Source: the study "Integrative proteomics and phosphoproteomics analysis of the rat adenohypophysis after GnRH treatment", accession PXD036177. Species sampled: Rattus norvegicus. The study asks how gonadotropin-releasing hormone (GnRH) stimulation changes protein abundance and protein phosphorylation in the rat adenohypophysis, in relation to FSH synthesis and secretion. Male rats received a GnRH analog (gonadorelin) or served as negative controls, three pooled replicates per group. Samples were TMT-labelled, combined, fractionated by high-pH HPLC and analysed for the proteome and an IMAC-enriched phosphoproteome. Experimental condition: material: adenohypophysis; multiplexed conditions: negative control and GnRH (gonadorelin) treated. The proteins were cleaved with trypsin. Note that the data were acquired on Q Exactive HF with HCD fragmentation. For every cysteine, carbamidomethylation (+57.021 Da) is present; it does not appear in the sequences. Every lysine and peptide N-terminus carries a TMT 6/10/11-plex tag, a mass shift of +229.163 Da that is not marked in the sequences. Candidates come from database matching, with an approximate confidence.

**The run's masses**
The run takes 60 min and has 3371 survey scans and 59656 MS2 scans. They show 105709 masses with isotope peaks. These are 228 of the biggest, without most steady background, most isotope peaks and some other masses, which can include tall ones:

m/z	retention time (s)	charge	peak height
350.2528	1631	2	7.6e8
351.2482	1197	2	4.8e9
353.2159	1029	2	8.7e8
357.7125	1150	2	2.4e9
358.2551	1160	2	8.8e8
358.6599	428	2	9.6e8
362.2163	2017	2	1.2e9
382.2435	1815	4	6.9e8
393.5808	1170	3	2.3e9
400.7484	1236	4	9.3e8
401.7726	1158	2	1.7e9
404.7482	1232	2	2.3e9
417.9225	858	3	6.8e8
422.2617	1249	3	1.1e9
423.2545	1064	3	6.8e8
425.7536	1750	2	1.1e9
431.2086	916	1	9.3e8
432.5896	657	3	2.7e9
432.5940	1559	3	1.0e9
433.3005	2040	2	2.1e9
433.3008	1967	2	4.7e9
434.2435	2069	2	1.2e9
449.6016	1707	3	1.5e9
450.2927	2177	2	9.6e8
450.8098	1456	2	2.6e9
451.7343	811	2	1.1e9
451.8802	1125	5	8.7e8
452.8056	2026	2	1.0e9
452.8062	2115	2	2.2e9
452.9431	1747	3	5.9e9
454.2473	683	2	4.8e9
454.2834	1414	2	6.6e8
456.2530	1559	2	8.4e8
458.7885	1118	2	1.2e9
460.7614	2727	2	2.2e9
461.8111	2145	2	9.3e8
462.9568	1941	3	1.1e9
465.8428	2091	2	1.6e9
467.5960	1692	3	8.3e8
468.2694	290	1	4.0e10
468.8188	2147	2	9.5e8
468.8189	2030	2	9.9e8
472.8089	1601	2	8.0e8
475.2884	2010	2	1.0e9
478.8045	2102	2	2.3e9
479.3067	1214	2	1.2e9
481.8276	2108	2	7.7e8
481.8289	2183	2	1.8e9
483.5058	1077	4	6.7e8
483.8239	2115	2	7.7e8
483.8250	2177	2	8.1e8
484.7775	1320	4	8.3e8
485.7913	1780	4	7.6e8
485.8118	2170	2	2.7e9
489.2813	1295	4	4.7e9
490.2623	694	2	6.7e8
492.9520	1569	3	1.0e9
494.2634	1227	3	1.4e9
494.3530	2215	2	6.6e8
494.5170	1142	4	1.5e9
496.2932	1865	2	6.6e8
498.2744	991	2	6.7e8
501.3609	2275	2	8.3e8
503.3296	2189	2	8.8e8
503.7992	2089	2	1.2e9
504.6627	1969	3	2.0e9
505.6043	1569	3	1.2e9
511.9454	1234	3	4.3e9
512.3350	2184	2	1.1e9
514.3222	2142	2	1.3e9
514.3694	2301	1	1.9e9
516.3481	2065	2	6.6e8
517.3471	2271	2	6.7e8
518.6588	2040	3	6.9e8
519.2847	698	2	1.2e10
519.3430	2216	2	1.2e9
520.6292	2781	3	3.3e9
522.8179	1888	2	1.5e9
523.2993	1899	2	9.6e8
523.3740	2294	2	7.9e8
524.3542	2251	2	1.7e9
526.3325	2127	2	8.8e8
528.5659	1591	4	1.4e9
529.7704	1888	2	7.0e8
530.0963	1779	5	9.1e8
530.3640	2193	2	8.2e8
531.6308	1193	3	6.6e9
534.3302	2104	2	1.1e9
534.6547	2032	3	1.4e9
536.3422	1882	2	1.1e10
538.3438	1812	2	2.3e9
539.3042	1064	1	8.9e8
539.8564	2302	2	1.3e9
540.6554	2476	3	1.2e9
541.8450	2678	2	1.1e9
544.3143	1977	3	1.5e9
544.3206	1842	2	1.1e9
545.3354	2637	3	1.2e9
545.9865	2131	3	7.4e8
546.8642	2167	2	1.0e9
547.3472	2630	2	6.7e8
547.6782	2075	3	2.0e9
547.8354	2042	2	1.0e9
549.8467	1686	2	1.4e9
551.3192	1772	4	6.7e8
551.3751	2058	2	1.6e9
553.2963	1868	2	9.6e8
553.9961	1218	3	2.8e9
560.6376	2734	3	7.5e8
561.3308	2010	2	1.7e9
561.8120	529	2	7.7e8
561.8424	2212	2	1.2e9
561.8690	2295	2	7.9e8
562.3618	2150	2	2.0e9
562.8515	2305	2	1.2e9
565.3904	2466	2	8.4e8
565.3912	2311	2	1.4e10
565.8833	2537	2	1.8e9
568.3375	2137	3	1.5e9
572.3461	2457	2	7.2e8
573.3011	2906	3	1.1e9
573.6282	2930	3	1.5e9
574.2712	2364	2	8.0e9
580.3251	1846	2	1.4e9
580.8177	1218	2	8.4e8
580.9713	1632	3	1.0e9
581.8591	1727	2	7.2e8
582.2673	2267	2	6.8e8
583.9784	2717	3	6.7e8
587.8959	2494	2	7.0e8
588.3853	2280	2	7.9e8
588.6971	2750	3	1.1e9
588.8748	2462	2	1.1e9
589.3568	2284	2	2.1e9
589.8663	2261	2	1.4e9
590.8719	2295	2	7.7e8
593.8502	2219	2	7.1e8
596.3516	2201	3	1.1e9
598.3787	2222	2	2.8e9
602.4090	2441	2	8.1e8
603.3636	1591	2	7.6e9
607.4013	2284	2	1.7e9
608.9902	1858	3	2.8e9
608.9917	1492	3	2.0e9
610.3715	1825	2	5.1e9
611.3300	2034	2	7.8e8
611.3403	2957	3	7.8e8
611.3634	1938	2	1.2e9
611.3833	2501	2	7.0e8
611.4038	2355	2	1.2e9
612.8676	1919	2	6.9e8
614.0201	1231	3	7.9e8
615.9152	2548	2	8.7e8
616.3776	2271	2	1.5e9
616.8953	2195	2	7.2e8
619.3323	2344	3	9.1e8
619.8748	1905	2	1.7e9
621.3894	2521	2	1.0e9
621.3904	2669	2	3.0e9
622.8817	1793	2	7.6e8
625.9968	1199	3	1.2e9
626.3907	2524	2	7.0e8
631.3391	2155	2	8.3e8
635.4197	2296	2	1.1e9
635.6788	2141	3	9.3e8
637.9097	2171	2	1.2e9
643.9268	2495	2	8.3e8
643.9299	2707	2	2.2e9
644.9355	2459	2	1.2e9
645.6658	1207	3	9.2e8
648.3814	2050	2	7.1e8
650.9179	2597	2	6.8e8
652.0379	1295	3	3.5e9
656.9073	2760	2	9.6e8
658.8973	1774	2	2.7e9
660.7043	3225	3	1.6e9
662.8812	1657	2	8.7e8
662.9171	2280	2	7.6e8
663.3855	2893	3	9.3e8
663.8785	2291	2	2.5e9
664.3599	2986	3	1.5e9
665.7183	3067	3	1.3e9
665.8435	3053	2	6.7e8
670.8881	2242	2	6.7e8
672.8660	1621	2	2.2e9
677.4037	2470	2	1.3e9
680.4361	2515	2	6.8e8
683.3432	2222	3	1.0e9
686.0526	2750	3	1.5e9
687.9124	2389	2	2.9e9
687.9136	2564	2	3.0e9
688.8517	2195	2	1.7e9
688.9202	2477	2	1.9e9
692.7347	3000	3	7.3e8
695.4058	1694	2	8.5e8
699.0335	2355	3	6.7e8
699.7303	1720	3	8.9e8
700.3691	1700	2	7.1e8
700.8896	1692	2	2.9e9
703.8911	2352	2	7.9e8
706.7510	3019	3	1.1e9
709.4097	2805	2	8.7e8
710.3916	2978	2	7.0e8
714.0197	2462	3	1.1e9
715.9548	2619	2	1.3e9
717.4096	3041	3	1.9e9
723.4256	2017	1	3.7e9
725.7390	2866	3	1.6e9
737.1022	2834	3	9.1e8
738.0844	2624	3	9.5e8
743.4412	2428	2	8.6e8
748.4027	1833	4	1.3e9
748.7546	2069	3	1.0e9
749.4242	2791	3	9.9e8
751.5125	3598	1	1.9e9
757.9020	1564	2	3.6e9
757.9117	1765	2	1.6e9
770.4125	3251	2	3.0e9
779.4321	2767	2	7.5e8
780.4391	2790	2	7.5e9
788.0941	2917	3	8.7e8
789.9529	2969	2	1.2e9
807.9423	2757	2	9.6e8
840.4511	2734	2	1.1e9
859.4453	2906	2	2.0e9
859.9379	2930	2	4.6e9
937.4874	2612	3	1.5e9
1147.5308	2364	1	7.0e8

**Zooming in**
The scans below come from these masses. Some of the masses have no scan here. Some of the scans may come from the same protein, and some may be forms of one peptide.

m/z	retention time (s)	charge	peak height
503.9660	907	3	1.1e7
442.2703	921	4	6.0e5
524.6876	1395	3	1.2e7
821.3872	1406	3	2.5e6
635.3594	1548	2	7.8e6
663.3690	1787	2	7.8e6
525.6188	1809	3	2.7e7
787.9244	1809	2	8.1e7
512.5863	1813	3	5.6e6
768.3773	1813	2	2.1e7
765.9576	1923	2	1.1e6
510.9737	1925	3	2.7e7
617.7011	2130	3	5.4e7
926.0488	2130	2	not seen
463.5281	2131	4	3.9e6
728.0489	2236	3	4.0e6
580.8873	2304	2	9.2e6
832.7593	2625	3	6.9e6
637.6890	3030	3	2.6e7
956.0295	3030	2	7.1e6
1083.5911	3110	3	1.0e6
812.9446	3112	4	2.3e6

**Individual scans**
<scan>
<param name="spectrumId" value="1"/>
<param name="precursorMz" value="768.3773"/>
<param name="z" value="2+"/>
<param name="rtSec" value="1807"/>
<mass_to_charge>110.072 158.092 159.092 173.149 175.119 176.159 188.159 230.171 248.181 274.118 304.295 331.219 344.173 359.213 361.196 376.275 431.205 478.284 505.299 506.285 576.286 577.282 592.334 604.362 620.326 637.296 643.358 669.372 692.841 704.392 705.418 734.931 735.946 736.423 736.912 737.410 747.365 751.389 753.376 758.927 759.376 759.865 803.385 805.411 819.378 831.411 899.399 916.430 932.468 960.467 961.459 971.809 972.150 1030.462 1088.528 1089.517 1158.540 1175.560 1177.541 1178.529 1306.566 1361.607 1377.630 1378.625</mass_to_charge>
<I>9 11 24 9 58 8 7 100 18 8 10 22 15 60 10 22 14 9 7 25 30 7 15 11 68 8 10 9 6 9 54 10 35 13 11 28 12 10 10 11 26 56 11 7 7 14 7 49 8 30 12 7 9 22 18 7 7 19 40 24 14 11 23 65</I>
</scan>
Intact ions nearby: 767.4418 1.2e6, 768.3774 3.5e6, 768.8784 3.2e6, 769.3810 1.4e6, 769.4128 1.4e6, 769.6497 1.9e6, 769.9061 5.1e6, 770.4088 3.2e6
Rank 1: EFNPNEQSWR [99%]
Peak labels: {"y1-NH3": 158.092, "immonium W": 159.092, "y1": 175.119, "whole tag": 230.171, "SW internal": 274.118, "a1": 331.219, "y2-NH3": 344.173, "b1": 359.213, "y2": 361.196, "y3-NH3": 431.205, "a2": 478.284, "b2": 506.285, "y4": 576.286, "a3": 592.334, "b3": 620.326, "precursor-H2O 2+": 759.376, "precursor-NH3 2+": 759.865, "y6": 819.378, "b5": 831.411, "y7-NH3": 899.399, "y7": 916.430, "a6": 932.468, "b6": 960.467, "y8": 1030.462, "b7": 1088.528, "b8-NH3": 1158.540, "b8": 1175.560, "y9": 1177.541, "b9": 1361.607}

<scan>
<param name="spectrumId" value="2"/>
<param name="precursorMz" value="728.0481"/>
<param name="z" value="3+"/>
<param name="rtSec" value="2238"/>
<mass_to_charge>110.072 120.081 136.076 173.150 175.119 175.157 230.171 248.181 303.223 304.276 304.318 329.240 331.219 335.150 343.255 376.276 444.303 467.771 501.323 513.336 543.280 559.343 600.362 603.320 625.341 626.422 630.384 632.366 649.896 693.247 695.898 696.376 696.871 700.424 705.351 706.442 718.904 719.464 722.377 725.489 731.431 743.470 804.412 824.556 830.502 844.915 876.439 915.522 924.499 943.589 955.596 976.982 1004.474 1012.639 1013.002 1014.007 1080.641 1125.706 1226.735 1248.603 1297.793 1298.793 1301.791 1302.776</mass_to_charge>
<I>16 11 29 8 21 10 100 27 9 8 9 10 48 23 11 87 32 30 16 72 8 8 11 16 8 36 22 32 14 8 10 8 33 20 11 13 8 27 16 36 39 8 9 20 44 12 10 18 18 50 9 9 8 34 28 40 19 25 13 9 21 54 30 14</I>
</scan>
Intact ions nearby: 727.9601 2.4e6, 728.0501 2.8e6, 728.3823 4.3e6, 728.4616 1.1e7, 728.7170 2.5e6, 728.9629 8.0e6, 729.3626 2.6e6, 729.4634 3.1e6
Rank 1: TMENVESLDKLECR [90%]
Peak labels: {"y1": 175.119, "whole tag": 230.171, "a1": 303.223, "b1": 331.219, "y2": 335.150, "y5 2+": 467.771, "y8 2+": 625.341, "b4": 705.351, "precursor-NH3 3+": 722.377, "b5": 804.412, "b12 2+": 924.499, "b9": 1248.603}

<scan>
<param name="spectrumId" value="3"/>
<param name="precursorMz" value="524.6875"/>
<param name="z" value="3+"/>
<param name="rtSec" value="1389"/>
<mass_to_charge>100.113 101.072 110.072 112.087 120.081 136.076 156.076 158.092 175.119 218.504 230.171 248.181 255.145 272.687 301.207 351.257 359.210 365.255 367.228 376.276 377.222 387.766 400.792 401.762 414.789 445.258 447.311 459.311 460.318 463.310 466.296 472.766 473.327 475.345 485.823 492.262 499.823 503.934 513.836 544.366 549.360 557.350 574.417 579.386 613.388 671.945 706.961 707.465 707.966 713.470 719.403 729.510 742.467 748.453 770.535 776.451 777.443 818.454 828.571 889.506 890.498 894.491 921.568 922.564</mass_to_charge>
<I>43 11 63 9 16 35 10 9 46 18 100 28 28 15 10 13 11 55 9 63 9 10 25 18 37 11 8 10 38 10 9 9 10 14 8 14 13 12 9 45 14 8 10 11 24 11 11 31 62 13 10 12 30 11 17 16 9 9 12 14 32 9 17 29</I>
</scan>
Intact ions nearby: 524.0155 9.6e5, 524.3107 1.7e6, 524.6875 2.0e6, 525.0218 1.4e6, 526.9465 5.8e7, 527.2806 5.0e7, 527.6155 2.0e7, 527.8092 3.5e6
Rank 1: SQKPVVVK [90%]
Peak labels: {"immonium Q": 101.072, "whole tag": 230.171, "y1": 376.276, "b3 2+": 401.762, "b2": 445.258, "y2": 475.345, "b5 2+": 499.823, "b6 2+": 549.360, "y3": 574.417, "y5": 770.535}

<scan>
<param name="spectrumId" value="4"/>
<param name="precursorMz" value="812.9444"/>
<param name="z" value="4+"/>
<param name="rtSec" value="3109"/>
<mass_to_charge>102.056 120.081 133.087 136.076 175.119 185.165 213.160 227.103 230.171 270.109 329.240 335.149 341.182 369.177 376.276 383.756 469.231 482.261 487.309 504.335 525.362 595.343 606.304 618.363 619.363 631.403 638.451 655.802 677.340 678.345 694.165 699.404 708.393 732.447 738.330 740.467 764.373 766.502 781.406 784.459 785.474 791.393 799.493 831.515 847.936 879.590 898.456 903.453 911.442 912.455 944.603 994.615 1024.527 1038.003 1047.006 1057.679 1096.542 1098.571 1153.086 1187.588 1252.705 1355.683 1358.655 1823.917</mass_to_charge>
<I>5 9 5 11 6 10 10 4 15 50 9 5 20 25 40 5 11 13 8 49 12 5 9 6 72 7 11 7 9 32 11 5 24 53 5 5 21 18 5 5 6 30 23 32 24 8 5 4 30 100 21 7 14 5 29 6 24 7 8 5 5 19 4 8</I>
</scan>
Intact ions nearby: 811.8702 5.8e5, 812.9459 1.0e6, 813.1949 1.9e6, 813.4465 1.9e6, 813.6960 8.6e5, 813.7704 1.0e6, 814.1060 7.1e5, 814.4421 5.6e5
Rank 1: ILFHGEGDQEPELEPGDVIIVLDQK [99%]
Peak labels: {"immonium E": 102.056, "immonium F": 120.081, "VI-CO internal": 185.165, "VI internal": 213.160, "EP internal": 227.103, "whole tag": 230.171, "PGD internal": 270.109, "PGDV internal": 369.177, "y1": 376.276, "EPEL internal": 469.231, "PGDVI internal": 482.261, "y2-NH3": 487.309, "y2": 504.335, "PGDVII internal": 595.343, "y3": 619.363, "b10 2+": 678.345, "y4": 732.447, "b4": 740.467, "b12 2+": 791.393, "y5": 831.515, "b13 2+": 847.936, "b14-H2O 2+": 903.453, "b14 2+": 912.455, "y6": 944.603, "b17-H2O 2+": 1038.003, "b17 2+": 1047.006, "y7": 1057.679, "b18 2+": 1096.542, "b8": 1098.571, "b19 2+": 1153.086, "b10": 1355.683, "b14": 1823.917}
Further peaks fit a co-eluting peptide: VPVLQLDSGNYLFSASAICR [z=3] - y1 175.119, y2 335.149, b3 525.362, y5 606.304, y6 677.340, y7 764.373, b5 766.502, b6 879.590, y8 911.442, b7 994.615, y9 1024.527, y10 1187.588, b10 1252.705, y12 1358.655

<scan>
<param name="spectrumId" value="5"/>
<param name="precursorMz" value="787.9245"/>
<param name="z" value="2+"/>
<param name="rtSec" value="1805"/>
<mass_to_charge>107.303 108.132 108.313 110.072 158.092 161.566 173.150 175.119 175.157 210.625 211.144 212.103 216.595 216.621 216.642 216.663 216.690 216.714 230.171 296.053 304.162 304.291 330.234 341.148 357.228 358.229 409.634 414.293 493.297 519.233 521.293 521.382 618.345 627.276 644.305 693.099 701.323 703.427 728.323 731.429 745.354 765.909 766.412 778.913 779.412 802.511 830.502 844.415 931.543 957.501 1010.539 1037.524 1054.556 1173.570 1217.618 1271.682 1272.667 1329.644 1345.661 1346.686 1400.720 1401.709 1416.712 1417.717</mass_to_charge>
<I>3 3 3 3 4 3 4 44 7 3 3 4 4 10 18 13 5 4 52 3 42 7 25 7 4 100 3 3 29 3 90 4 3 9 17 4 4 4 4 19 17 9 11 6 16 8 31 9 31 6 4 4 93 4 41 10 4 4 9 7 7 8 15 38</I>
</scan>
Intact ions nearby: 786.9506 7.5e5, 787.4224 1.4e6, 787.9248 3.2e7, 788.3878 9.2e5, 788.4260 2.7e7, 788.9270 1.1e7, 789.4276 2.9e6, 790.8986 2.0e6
Rank 1: QYPLVTPNEER [99%]
Peak labels: {"y1-NH3": 158.092, "y1": 175.119, "PL internal": 211.144, "PN internal": 212.103, "whole tag": 230.171, "y2": 304.162, "a1": 330.234, "PNE internal": 341.148, "b1": 358.229, "a2": 493.297, "b2": 521.293, "b3": 618.345, "y5-NH3": 627.276, "y5": 644.305, "y6-NH3": 728.323, "b4": 731.429, "y6": 745.354, "precursor-H2O 2+": 778.913, "precursor-NH3 2+": 779.412, "b5": 830.502, "y7": 844.415, "b6": 931.543, "y8": 957.501, "y9-NH3": 1037.524, "y9": 1054.556, "y10": 1217.618, "b9": 1271.682, "b10": 1400.720}

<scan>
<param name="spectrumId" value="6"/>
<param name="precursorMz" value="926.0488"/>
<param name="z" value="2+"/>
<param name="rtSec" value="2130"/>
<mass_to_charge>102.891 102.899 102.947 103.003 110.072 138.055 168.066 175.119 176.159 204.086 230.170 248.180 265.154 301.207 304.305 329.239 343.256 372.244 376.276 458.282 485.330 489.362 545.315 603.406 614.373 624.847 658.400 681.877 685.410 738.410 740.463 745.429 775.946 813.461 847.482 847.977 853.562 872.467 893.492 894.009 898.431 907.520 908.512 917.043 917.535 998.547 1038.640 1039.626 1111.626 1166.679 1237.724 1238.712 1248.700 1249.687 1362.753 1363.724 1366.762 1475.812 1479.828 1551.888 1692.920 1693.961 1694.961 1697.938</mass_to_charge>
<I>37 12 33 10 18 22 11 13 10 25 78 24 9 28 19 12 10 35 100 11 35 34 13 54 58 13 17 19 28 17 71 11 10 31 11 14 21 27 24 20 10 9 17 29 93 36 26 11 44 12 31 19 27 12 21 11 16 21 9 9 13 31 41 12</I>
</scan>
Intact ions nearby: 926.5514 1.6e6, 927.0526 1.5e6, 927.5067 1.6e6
Rank 1: AALEAQNALHNIK [99%]
Peak labels: {"immonium H": 110.072, "whole tag": 230.170, "b1": 301.207, "b2": 372.244, "y1": 376.276, "b3": 485.330, "y2": 489.362, "y3": 603.406, "b4": 614.373, "b10 2+": 624.847, "b11 2+": 681.877, "b5": 685.410, "b12 2+": 738.410, "y4": 740.463, "y12 2+": 775.946, "b6": 813.461, "y5": 853.562, "precursor-H2O 2+": 917.043, "precursor-NH3 2+": 917.535, "b8": 998.547, "y7": 1038.640, "b9": 1111.626, "y8": 1166.679, "y9": 1237.724, "b10": 1248.700, "b11": 1362.753, "y10": 1366.762, "b12": 1475.812, "y11": 1479.828}

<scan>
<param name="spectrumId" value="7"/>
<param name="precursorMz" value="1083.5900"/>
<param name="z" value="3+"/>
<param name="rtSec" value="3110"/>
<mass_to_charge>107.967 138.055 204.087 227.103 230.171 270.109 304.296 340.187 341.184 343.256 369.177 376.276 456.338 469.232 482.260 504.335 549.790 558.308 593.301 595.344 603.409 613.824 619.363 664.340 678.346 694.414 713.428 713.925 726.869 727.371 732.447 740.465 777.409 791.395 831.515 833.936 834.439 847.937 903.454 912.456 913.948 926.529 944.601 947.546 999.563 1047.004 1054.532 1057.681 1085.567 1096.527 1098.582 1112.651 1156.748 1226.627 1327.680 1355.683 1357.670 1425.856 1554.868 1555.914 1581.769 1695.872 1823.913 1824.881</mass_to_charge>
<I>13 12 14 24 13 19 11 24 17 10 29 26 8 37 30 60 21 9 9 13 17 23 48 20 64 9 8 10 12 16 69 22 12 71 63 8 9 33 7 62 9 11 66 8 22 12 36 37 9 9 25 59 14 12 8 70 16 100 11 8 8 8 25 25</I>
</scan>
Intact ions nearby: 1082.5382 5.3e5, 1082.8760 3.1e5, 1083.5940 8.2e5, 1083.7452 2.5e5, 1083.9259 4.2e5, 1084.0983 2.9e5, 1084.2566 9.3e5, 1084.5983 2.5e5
Same neutral mass as scan 4, at another charge and at about the same time. Shared peaks include that scan's b18 2+, y1, y2, y3, y4, y5, y6 and y7.
Rank 1: ILFHGEGDQEPELEPGDVIIVLDQK [99%]
Peak labels: {"EP internal": 227.103, "whole tag": 230.171, "PGD internal": 270.109, "PEL internal": 340.187, "b1": 343.256, "PGDV internal": 369.177, "y1": 376.276, "b2": 456.338, "EPEL internal": 469.232, "PGDVI internal": 482.260, "y2": 504.335, "b8 2+": 549.790, "PGDVII internal": 595.344, "b3": 603.409, "b9 2+": 613.824, "y3": 619.363, "b10 2+": 678.346, "y11 2+": 713.428, "y11 2+ isotope": 713.925, "b11 2+": 726.869, "b11 2+ isotope": 727.371, "y4": 732.447, "b4": 740.465, "b12 2+": 791.395, "y5": 831.515, "b13 2+": 847.937, "b14-H2O 2+": 903.454, "b14 2+": 912.456, "b6": 926.529, "y6": 944.601, "y15 2+": 947.546, "b17 2+": 1047.004, "y7": 1057.681, "b18 2+": 1096.527, "b8": 1098.582, "y8": 1156.748, "b9": 1226.627, "a10": 1327.680, "b10": 1355.683, "y11": 1425.856, "b12": 1581.769, "b14": 1823.913}

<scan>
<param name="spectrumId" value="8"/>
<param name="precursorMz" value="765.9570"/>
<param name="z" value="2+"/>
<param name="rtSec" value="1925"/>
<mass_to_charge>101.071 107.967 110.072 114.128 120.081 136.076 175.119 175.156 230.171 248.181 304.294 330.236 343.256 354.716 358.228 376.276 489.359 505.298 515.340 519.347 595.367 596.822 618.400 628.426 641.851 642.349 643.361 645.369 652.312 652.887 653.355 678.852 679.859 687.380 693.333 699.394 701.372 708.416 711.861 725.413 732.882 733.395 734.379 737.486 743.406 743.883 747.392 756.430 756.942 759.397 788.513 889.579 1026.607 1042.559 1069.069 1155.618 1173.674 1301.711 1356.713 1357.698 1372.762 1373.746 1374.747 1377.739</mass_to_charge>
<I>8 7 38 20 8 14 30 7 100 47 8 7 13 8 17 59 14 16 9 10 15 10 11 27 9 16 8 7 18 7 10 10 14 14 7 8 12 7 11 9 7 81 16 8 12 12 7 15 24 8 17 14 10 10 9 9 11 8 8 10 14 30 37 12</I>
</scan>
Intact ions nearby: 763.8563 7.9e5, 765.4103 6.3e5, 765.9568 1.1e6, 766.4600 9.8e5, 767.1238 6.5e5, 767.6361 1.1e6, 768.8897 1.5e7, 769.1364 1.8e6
Rank 1: QFHTGIEIK [99%]
Peak labels: {"immonium Q": 101.071, "immonium H": 110.072, "immonium F": 120.081, "whole tag": 230.171, "a1": 330.236, "b1": 358.228, "y1": 376.276, "y2": 489.359, "b2": 505.298, "y3": 618.400, "b3": 642.349, "b4": 743.406, "precursor-H2O 2+": 756.942, "y5": 788.513, "y7": 1026.607, "b7": 1042.559, "b8": 1155.618, "y8": 1173.674}

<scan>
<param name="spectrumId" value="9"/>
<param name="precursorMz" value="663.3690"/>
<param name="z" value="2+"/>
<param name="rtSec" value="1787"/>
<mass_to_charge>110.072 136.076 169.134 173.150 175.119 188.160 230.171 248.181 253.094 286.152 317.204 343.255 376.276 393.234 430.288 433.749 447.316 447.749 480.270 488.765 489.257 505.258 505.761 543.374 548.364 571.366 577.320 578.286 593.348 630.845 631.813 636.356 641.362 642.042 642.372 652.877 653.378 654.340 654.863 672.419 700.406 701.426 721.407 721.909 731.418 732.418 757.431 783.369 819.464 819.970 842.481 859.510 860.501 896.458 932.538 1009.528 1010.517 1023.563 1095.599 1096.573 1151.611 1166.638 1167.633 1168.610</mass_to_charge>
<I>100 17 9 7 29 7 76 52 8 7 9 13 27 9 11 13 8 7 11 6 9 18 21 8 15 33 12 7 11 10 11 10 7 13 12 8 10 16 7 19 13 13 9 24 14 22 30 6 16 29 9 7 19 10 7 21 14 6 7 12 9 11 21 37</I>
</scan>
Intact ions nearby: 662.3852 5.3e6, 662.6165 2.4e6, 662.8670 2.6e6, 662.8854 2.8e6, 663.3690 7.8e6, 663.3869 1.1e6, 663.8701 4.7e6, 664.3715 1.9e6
Rank 1: SLLESTYQR [99%]
Peak labels: {"immonium Y": 136.076, "y1": 175.119, "whole tag": 230.171, "y2-NH3": 286.152, "b1": 317.204, "b2": 430.288, "b3": 543.374, "precursor-NH3 2+": 654.863, "b4": 672.419, "y6": 783.369, "b6-H2O": 842.481, "b6": 860.501, "y7": 896.458, "y8": 1009.528, "b7": 1023.563, "b8": 1151.611}

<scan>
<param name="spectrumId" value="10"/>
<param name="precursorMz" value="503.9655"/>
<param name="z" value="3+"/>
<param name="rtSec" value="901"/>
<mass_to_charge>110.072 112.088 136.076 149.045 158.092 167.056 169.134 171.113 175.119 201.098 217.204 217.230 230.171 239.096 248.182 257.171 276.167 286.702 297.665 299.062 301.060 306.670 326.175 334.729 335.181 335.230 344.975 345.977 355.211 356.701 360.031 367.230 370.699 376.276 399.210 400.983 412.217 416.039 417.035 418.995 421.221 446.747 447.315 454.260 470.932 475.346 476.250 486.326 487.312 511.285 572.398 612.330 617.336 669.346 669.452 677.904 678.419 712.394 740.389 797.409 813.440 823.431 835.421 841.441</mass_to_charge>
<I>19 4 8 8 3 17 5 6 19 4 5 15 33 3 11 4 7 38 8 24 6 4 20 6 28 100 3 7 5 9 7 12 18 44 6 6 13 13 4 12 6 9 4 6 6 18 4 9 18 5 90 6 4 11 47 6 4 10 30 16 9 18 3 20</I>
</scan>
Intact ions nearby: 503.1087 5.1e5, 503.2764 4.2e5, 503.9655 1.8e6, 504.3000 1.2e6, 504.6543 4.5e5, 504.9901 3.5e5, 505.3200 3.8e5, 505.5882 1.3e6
Rank 1: HSGTGATPPVK [99%]
Peak labels: {"immonium H": 110.072, "whole tag": 230.171, "y3 2+": 286.702, "b4-H2O 2+": 297.665, "b4 2+": 306.670, "b5-H2O 2+": 326.175, "b5 2+": 335.181, "y4 2+": 335.230, "b1": 367.230, "b6 2+": 370.699, "y1": 376.276, "b7-H2O 2+": 412.217, "b7 2+": 421.221, "b2": 454.260, "y2": 475.346, "b3": 511.285, "y3": 572.398, "b4": 612.330, "b5": 669.346, "y4": 669.452, "a6": 712.394, "b6": 740.389, "a7": 813.440, "b7-H2O": 823.431, "b7": 841.441}

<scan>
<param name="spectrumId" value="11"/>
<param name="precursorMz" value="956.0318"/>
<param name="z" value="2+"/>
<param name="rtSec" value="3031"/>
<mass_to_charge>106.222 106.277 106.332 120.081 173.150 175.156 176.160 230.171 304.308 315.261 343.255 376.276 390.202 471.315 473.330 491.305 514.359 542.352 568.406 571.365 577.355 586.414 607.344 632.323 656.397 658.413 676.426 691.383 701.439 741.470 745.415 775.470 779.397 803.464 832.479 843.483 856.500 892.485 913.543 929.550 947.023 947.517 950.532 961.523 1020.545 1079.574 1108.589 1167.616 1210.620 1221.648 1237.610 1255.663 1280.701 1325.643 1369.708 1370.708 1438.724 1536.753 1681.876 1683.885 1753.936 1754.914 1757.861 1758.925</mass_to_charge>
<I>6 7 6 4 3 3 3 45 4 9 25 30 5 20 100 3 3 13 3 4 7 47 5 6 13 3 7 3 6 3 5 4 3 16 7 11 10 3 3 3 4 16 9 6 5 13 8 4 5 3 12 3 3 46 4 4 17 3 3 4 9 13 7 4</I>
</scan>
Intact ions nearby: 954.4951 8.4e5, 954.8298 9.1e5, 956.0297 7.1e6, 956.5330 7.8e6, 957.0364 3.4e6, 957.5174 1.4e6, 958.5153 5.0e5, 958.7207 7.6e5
Rank 1: LQANFFEMDIPK [99%]
Peak labels: {"immonium F": 120.081, "whole tag": 230.171, "a1": 315.261, "b1": 343.255, "y1": 376.276, "b2": 471.315, "y2": 473.330, "a3": 514.359, "b3": 542.352, "y3-H2O": 568.406, "y3": 586.414, "b4": 656.397, "y4": 701.439, "a5": 775.470, "b5": 803.464, "y5": 832.479, "precursor-H2O 2+": 947.023, "precursor-NH3 2+": 947.517, "b6": 950.532, "y6": 961.523, "b7": 1079.574, "y7": 1108.589, "b8": 1210.620, "y8": 1255.663, "b9": 1325.643, "y9": 1369.708, "y9 isotope": 1370.708, "b10": 1438.724}

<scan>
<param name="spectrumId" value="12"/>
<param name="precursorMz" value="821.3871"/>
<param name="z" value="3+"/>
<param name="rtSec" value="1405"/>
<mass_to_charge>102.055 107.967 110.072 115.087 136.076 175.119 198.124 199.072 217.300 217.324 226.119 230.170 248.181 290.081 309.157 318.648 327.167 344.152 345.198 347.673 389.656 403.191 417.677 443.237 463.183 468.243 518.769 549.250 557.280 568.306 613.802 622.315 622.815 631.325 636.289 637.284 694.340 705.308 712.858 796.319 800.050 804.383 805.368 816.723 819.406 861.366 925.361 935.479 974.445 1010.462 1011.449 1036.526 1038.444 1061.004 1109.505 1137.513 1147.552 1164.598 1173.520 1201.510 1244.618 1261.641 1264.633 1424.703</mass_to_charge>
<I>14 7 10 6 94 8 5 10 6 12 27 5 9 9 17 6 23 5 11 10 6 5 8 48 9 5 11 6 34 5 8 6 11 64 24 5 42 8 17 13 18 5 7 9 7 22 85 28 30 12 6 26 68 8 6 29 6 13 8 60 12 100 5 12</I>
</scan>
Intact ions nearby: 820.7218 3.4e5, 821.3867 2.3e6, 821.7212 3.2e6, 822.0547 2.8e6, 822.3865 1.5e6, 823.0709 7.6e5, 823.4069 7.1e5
Rank 1: DM[+15.9949]GSCEIYPQTIQHNPNGR [99%]
Peak labels: {"immonium E": 102.055, "immonium H": 110.072, "immonium Y": 136.076, "y1": 175.119, "PQ-CO internal": 198.124, "PQ internal": 226.119, "whole tag": 230.170, "CE internal": 290.081, "PQT-H2O internal": 309.157, "PQT internal": 327.167, "b1": 345.198, "y6 2+": 347.673, "y7-NH3 2+": 403.191, "y4": 443.237, "y8 2+": 468.243, "y9 2+": 518.769, "b3": 549.250, "y5": 557.280, "PQTIQ internal": 568.306, "y11-H2O 2+": 622.315, "y11-NH3 2+": 622.815, "y11 2+": 631.325, "b4": 636.289, "y6": 694.340, "y12 2+": 712.858, "b5": 796.319, "precursor-CH4SO 3+": 800.050, "y7-NH3": 805.368, "b6-CH4SO": 861.366, "b6": 925.361, "y8": 935.479, "b7-CH4SO": 974.445, "b15 2+": 1010.462, "y9": 1036.526, "b7": 1038.444, "b8-CH4SO": 1137.513, "y10-NH3": 1147.552, "y10": 1164.598, "a8": 1173.520, "b8": 1201.510, "y11-NH3": 1244.618, "y11": 1261.641, "y12": 1424.703}

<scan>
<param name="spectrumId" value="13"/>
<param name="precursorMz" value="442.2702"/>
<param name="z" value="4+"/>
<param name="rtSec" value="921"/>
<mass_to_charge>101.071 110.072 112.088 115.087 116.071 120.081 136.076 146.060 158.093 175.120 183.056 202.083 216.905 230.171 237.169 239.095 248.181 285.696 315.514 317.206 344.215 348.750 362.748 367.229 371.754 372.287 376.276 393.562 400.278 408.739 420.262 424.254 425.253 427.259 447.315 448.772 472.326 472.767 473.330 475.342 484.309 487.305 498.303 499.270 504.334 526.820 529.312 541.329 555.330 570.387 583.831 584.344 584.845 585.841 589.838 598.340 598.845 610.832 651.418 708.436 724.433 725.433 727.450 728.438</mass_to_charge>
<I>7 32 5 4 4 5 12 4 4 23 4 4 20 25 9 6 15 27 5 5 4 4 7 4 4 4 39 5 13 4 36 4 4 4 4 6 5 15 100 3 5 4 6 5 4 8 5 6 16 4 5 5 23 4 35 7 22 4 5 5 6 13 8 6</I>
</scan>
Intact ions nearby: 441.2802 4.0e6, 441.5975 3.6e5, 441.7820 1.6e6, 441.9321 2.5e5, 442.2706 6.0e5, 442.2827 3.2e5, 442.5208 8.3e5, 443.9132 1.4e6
Rank 1: KHN[+0.9840]GVGGSPPK [99%]
Peak labels: {"immonium H": 110.072, "GGS internal": 202.083, "whole tag": 230.171, "y2 2+": 237.169, "y3 2+": 285.696, "b2 2+": 362.748, "y1": 376.276, "b3 2+": 420.262, "b4 2+": 448.772, "y2": 473.330, "b5 2+": 498.303, "b6 2+": 526.820, "b7 2+": 555.330, "y3": 570.387, "b8-H2O 2+": 589.838, "b8 2+": 598.845}

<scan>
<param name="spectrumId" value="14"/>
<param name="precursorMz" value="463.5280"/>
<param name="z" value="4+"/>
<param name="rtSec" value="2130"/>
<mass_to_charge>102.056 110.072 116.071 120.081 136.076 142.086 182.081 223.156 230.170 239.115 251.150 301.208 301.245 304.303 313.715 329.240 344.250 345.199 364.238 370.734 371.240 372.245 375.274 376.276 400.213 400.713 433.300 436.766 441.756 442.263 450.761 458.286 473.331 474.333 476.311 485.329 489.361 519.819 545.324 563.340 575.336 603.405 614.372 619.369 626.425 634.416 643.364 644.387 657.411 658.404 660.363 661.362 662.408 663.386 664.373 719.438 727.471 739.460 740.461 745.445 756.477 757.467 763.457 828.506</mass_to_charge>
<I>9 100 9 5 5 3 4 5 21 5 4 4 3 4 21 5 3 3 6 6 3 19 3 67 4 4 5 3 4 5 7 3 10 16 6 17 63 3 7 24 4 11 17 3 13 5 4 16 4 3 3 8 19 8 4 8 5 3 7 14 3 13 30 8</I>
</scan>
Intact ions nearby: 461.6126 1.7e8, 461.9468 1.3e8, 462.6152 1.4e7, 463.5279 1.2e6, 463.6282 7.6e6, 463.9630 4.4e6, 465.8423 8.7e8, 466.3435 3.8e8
Same neutral mass as scan 6, at another charge and at about the same time. Shared peaks include scan 6's b1, b2, b3, b4, y1, y2, y3 and y4.
Rank 1: AALEAQNALHNIK [99%]
Peak labels: {"immonium E": 102.056, "immonium H": 110.072, "LH-CO internal": 223.156, "whole tag": 230.170, "LH internal": 251.150, "b1": 301.208, "a2": 344.250, "y4 2+": 370.734, "b2": 372.245, "y1": 376.276, "b3": 485.329, "y2": 489.361, "y7 2+": 519.819, "y8-NH3 2+": 575.336, "y3": 603.405, "b4": 614.372, "y9 2+": 619.369, "y4": 740.461}
Further peaks fit a co-eluting peptide: VFSVTHIK [z=3] - b2 476.311, b3 563.340, b4 662.408, y4 727.471, b5 763.457

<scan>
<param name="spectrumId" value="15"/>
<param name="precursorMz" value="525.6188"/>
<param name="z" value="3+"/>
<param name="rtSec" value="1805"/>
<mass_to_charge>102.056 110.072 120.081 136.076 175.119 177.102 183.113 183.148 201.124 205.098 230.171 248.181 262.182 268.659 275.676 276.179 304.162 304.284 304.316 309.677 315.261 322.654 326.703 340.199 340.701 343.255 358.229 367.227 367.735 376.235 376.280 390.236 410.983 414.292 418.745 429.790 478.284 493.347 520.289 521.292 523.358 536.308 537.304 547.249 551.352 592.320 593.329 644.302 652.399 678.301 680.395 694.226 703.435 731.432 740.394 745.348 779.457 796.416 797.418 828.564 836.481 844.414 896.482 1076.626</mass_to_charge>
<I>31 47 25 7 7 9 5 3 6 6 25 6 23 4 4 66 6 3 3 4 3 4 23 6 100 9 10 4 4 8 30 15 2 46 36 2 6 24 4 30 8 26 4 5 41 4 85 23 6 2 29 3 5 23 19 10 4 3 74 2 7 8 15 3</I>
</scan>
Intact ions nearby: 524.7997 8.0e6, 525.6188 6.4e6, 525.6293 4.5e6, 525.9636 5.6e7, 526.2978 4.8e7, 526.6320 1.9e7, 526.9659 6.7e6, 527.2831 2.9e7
The same neutral mass as scan 5, in a different charge state and at about the same time. The peaks in common include that scan's b1, b2, b4, y1, y2, y5, y6 and y7.
Rank 1: QYPLVTPNEER [90%]
Peak labels: {"immonium E": 102.056, "immonium Y": 136.076, "y1": 175.119, "whole tag": 230.171, "y2": 304.162, "y5 2+": 322.654, "b1": 358.229, "b2": 521.292, "y4": 547.249, "y5": 644.302, "a4": 703.435, "b4": 731.432, "y6": 745.348, "y7": 844.414}

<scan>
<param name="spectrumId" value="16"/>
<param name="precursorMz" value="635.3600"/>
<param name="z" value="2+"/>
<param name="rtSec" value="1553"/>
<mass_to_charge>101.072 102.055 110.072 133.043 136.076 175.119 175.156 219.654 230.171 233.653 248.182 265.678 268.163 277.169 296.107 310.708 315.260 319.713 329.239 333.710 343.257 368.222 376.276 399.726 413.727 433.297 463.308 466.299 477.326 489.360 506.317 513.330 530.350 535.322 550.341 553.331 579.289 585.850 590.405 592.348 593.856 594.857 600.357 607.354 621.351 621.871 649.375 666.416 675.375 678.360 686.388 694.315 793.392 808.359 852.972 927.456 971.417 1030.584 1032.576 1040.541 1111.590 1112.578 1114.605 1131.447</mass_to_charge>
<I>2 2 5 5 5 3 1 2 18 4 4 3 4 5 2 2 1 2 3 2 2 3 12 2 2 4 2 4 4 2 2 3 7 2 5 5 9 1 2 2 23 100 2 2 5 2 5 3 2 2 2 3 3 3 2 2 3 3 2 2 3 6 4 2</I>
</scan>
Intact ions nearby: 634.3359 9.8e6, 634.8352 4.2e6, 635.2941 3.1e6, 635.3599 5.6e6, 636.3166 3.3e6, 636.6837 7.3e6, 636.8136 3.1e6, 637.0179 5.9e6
Rank 1: GLYDDTK [50%]
Peak labels: {"immonium Y": 136.076, "whole tag": 230.171, "y1": 376.276, "y2": 477.326, "y3": 592.348, "b4": 678.360, "b5": 793.392}

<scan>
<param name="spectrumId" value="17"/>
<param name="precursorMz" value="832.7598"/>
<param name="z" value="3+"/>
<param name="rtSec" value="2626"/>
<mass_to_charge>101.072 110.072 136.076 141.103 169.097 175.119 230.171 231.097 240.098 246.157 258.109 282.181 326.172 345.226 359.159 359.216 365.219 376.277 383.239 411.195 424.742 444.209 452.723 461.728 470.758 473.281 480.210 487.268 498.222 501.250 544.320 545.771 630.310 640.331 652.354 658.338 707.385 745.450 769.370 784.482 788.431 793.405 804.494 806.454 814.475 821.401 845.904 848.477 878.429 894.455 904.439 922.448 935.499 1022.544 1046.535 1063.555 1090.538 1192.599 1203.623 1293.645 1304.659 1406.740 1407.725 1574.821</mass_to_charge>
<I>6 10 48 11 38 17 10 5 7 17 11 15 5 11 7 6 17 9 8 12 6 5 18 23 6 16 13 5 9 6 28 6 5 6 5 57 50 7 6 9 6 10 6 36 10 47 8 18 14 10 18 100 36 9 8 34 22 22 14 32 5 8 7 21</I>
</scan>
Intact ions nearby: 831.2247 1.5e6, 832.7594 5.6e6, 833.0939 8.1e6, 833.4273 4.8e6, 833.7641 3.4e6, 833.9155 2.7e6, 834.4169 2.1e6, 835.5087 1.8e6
Rank 1: EAGGNYTPALTEQEVYAQVAR [99%]
Peak labels: {"immonium Q": 101.072, "immonium Y": 136.076, "PA-CO internal": 141.103, "PA internal": 169.097, "y1": 175.119, "whole tag": 230.171, "TE internal": 231.097, "EQ-H2O internal": 240.098, "y2": 246.157, "EQ internal": 258.109, "PAL internal": 282.181, "y3": 345.226, "TEQ internal": 359.159, "b1": 359.216, "y4": 473.281, "b3": 487.268, "y5": 544.320, "b5-H2O": 640.331, "b5": 658.338, "y6": 707.385, "a6": 793.405, "y7": 806.454, "b6": 821.401, "a7": 894.455, "b7-H2O": 904.439, "b7": 922.448, "y8": 935.499, "y9-NH3": 1046.535, "y9": 1063.555, "b9": 1090.538, "y10": 1192.599, "b10": 1203.623, "y11": 1293.645, "y12": 1406.740, "y14": 1574.821}

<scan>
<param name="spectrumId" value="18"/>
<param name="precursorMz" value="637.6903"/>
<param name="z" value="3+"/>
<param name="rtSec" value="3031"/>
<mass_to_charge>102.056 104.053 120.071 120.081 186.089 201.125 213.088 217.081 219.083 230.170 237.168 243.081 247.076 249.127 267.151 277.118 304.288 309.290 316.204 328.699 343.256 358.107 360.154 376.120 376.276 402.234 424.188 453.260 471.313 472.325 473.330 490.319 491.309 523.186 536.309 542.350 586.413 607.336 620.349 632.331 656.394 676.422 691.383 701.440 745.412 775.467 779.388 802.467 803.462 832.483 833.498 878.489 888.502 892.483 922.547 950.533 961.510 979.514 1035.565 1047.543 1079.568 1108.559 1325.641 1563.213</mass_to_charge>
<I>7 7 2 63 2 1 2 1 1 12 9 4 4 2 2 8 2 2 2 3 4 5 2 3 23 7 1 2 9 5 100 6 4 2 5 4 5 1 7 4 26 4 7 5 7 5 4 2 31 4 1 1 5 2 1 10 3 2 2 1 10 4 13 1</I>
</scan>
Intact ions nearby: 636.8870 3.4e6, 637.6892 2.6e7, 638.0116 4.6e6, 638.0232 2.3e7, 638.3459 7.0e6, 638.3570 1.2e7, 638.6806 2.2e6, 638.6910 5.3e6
The same neutral mass as scan 11, in a different charge state and at about the same time. Shared peaks include scan 11's b6, b7, b9, y1, y2, y3, y4 and y5.
Rank 1: LQANFFEMDIPK [99%]
Peak labels: {"immonium E": 102.056, "immonium M": 104.053, "immonium F": 120.081, "AN internal": 186.089, "whole tag": 230.170, "y2 2+": 237.168, "MD internal": 247.076, "FE internal": 277.118, "b1": 343.256, "EMD-H2O internal": 358.107, "EMD internal": 376.120, "y1": 376.276, "FFE internal": 424.188, "b2": 471.313, "y2": 473.330, "FEMD internal": 523.186, "b3": 542.350, "y3": 586.413, "b4": 656.394, "y4": 701.440, "a5": 775.467, "b5": 803.462, "y5": 832.483, "b6": 950.533, "b7": 1079.568, "b9": 1325.641}

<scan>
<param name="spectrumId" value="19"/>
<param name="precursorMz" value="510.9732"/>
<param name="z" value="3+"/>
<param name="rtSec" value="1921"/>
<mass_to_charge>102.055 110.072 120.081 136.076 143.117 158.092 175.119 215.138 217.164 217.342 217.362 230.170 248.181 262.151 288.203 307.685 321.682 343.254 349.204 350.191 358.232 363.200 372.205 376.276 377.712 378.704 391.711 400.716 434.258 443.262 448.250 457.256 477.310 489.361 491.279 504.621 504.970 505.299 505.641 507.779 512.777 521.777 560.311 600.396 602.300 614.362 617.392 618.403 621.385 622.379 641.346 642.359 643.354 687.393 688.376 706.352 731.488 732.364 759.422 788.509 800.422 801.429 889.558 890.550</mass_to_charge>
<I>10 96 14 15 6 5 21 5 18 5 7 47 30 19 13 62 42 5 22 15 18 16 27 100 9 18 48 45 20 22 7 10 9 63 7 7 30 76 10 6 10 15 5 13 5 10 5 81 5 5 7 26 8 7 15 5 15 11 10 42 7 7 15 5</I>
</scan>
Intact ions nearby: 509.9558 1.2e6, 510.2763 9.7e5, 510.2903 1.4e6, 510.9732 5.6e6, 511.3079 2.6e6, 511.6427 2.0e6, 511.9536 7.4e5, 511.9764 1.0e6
The same neutral mass as scan 8, in a different charge state and at about the same time. Shared peaks include scan 8's b1, b2, b3, y1, y2, y3 and y5.
Rank 1: QFHTGIEIK [99%]
Peak labels: {"immonium E": 102.055, "immonium H": 110.072, "immonium F": 120.081, "whole tag": 230.170, "b3 2+": 321.682, "b1": 358.232, "b4-H2O 2+": 363.200, "b4 2+": 372.205, "y1": 376.276, "b5-H2O 2+": 391.711, "b5 2+": 400.716, "b6-H2O 2+": 448.250, "b6 2+": 457.256, "a2": 477.310, "y2": 489.361, "precursor-H2O 3+": 504.970, "b2": 505.299, "b7-H2O 2+": 512.777, "b7 2+": 521.777, "y3-H2O": 600.396, "a3": 614.362, "y3": 618.403, "b3": 642.359, "y4": 731.488, "y5": 788.509, "b5": 800.422, "b5 isotope": 801.429, "y6": 889.558}

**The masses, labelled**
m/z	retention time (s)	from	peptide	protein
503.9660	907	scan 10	HSGTGATPPVK	Sin3a
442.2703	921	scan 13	KHN[+0.9840]GVGGSPPK	Sin3a
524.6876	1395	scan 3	SQKPVVVK	Rpl28
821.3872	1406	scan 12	DM[+15.9949]GSCEIYPQTIQHNPNGR	Copb2
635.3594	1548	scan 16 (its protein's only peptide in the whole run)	GLYDDTK (uncertain)	Dgkk, if the peptide is right (rests on one peptide)
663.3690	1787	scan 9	SLLESTYQR	Sin3a
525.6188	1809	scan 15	QYPLVTPNEER	Copb2
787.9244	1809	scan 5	QYPLVTPNEER	Copb2
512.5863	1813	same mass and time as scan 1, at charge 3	EFNPNEQSWR	Dnaja4
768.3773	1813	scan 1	EFNPNEQSWR	Dnaja4
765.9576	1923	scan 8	QFHTGIEIK	Ago2
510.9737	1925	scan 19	QFHTGIEIK	Ago2
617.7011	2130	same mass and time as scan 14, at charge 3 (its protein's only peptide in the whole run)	AALEAQNALHNIK	Celf2 (rests on one peptide)
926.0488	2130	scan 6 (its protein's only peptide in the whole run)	AALEAQNALHNIK	Celf2 (rests on one peptide)
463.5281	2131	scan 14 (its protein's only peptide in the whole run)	AALEAQNALHNIK	Celf2 (rests on one peptide)
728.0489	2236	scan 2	TMENVESLDKLECR	Sin3a
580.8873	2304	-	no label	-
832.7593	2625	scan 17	EAGGNYTPALTEQEVYAQVAR	Sin3a
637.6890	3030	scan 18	LQANFFEMDIPK	Ago2
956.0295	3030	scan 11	LQANFFEMDIPK	Ago2
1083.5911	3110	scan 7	ILFHGEGDQEPELEPGDVIIVLDQK	Dnaja4
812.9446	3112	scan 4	ILFHGEGDQEPELEPGDVIIVLDQK	Dnaja4

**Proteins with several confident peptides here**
- Scans 1, 4 and 7: 2 peptides of DnaJ (Hsp40) homolog, subfamily A, member 4 (Dnaja4, Q4QR73). These scans cover residues 381-405 and 524-533 of its 555 residues.
- Scans 2, 9, 10, 13 and 17: 5 peptides of Paired amphipathic helix protein Sin3a (Sin3a, D3ZBP2). These scans cover residues 344-364, 430-440, 854-864, 1045-1053 and 1159-1172 of its 1277 residues.
- Scans 5, 12 and 15: 2 peptides of Coatomer subunit beta' (Copb2, O35142). These scans cover residues 347-365 and 823-833 of its 905 residues.
- Scans 8, 11, 18 and 19: 2 peptides of Protein argonaute-2 (Ago2, Q9QZ81). These scans cover residues 41-52 and 442-450 of its 860 residues.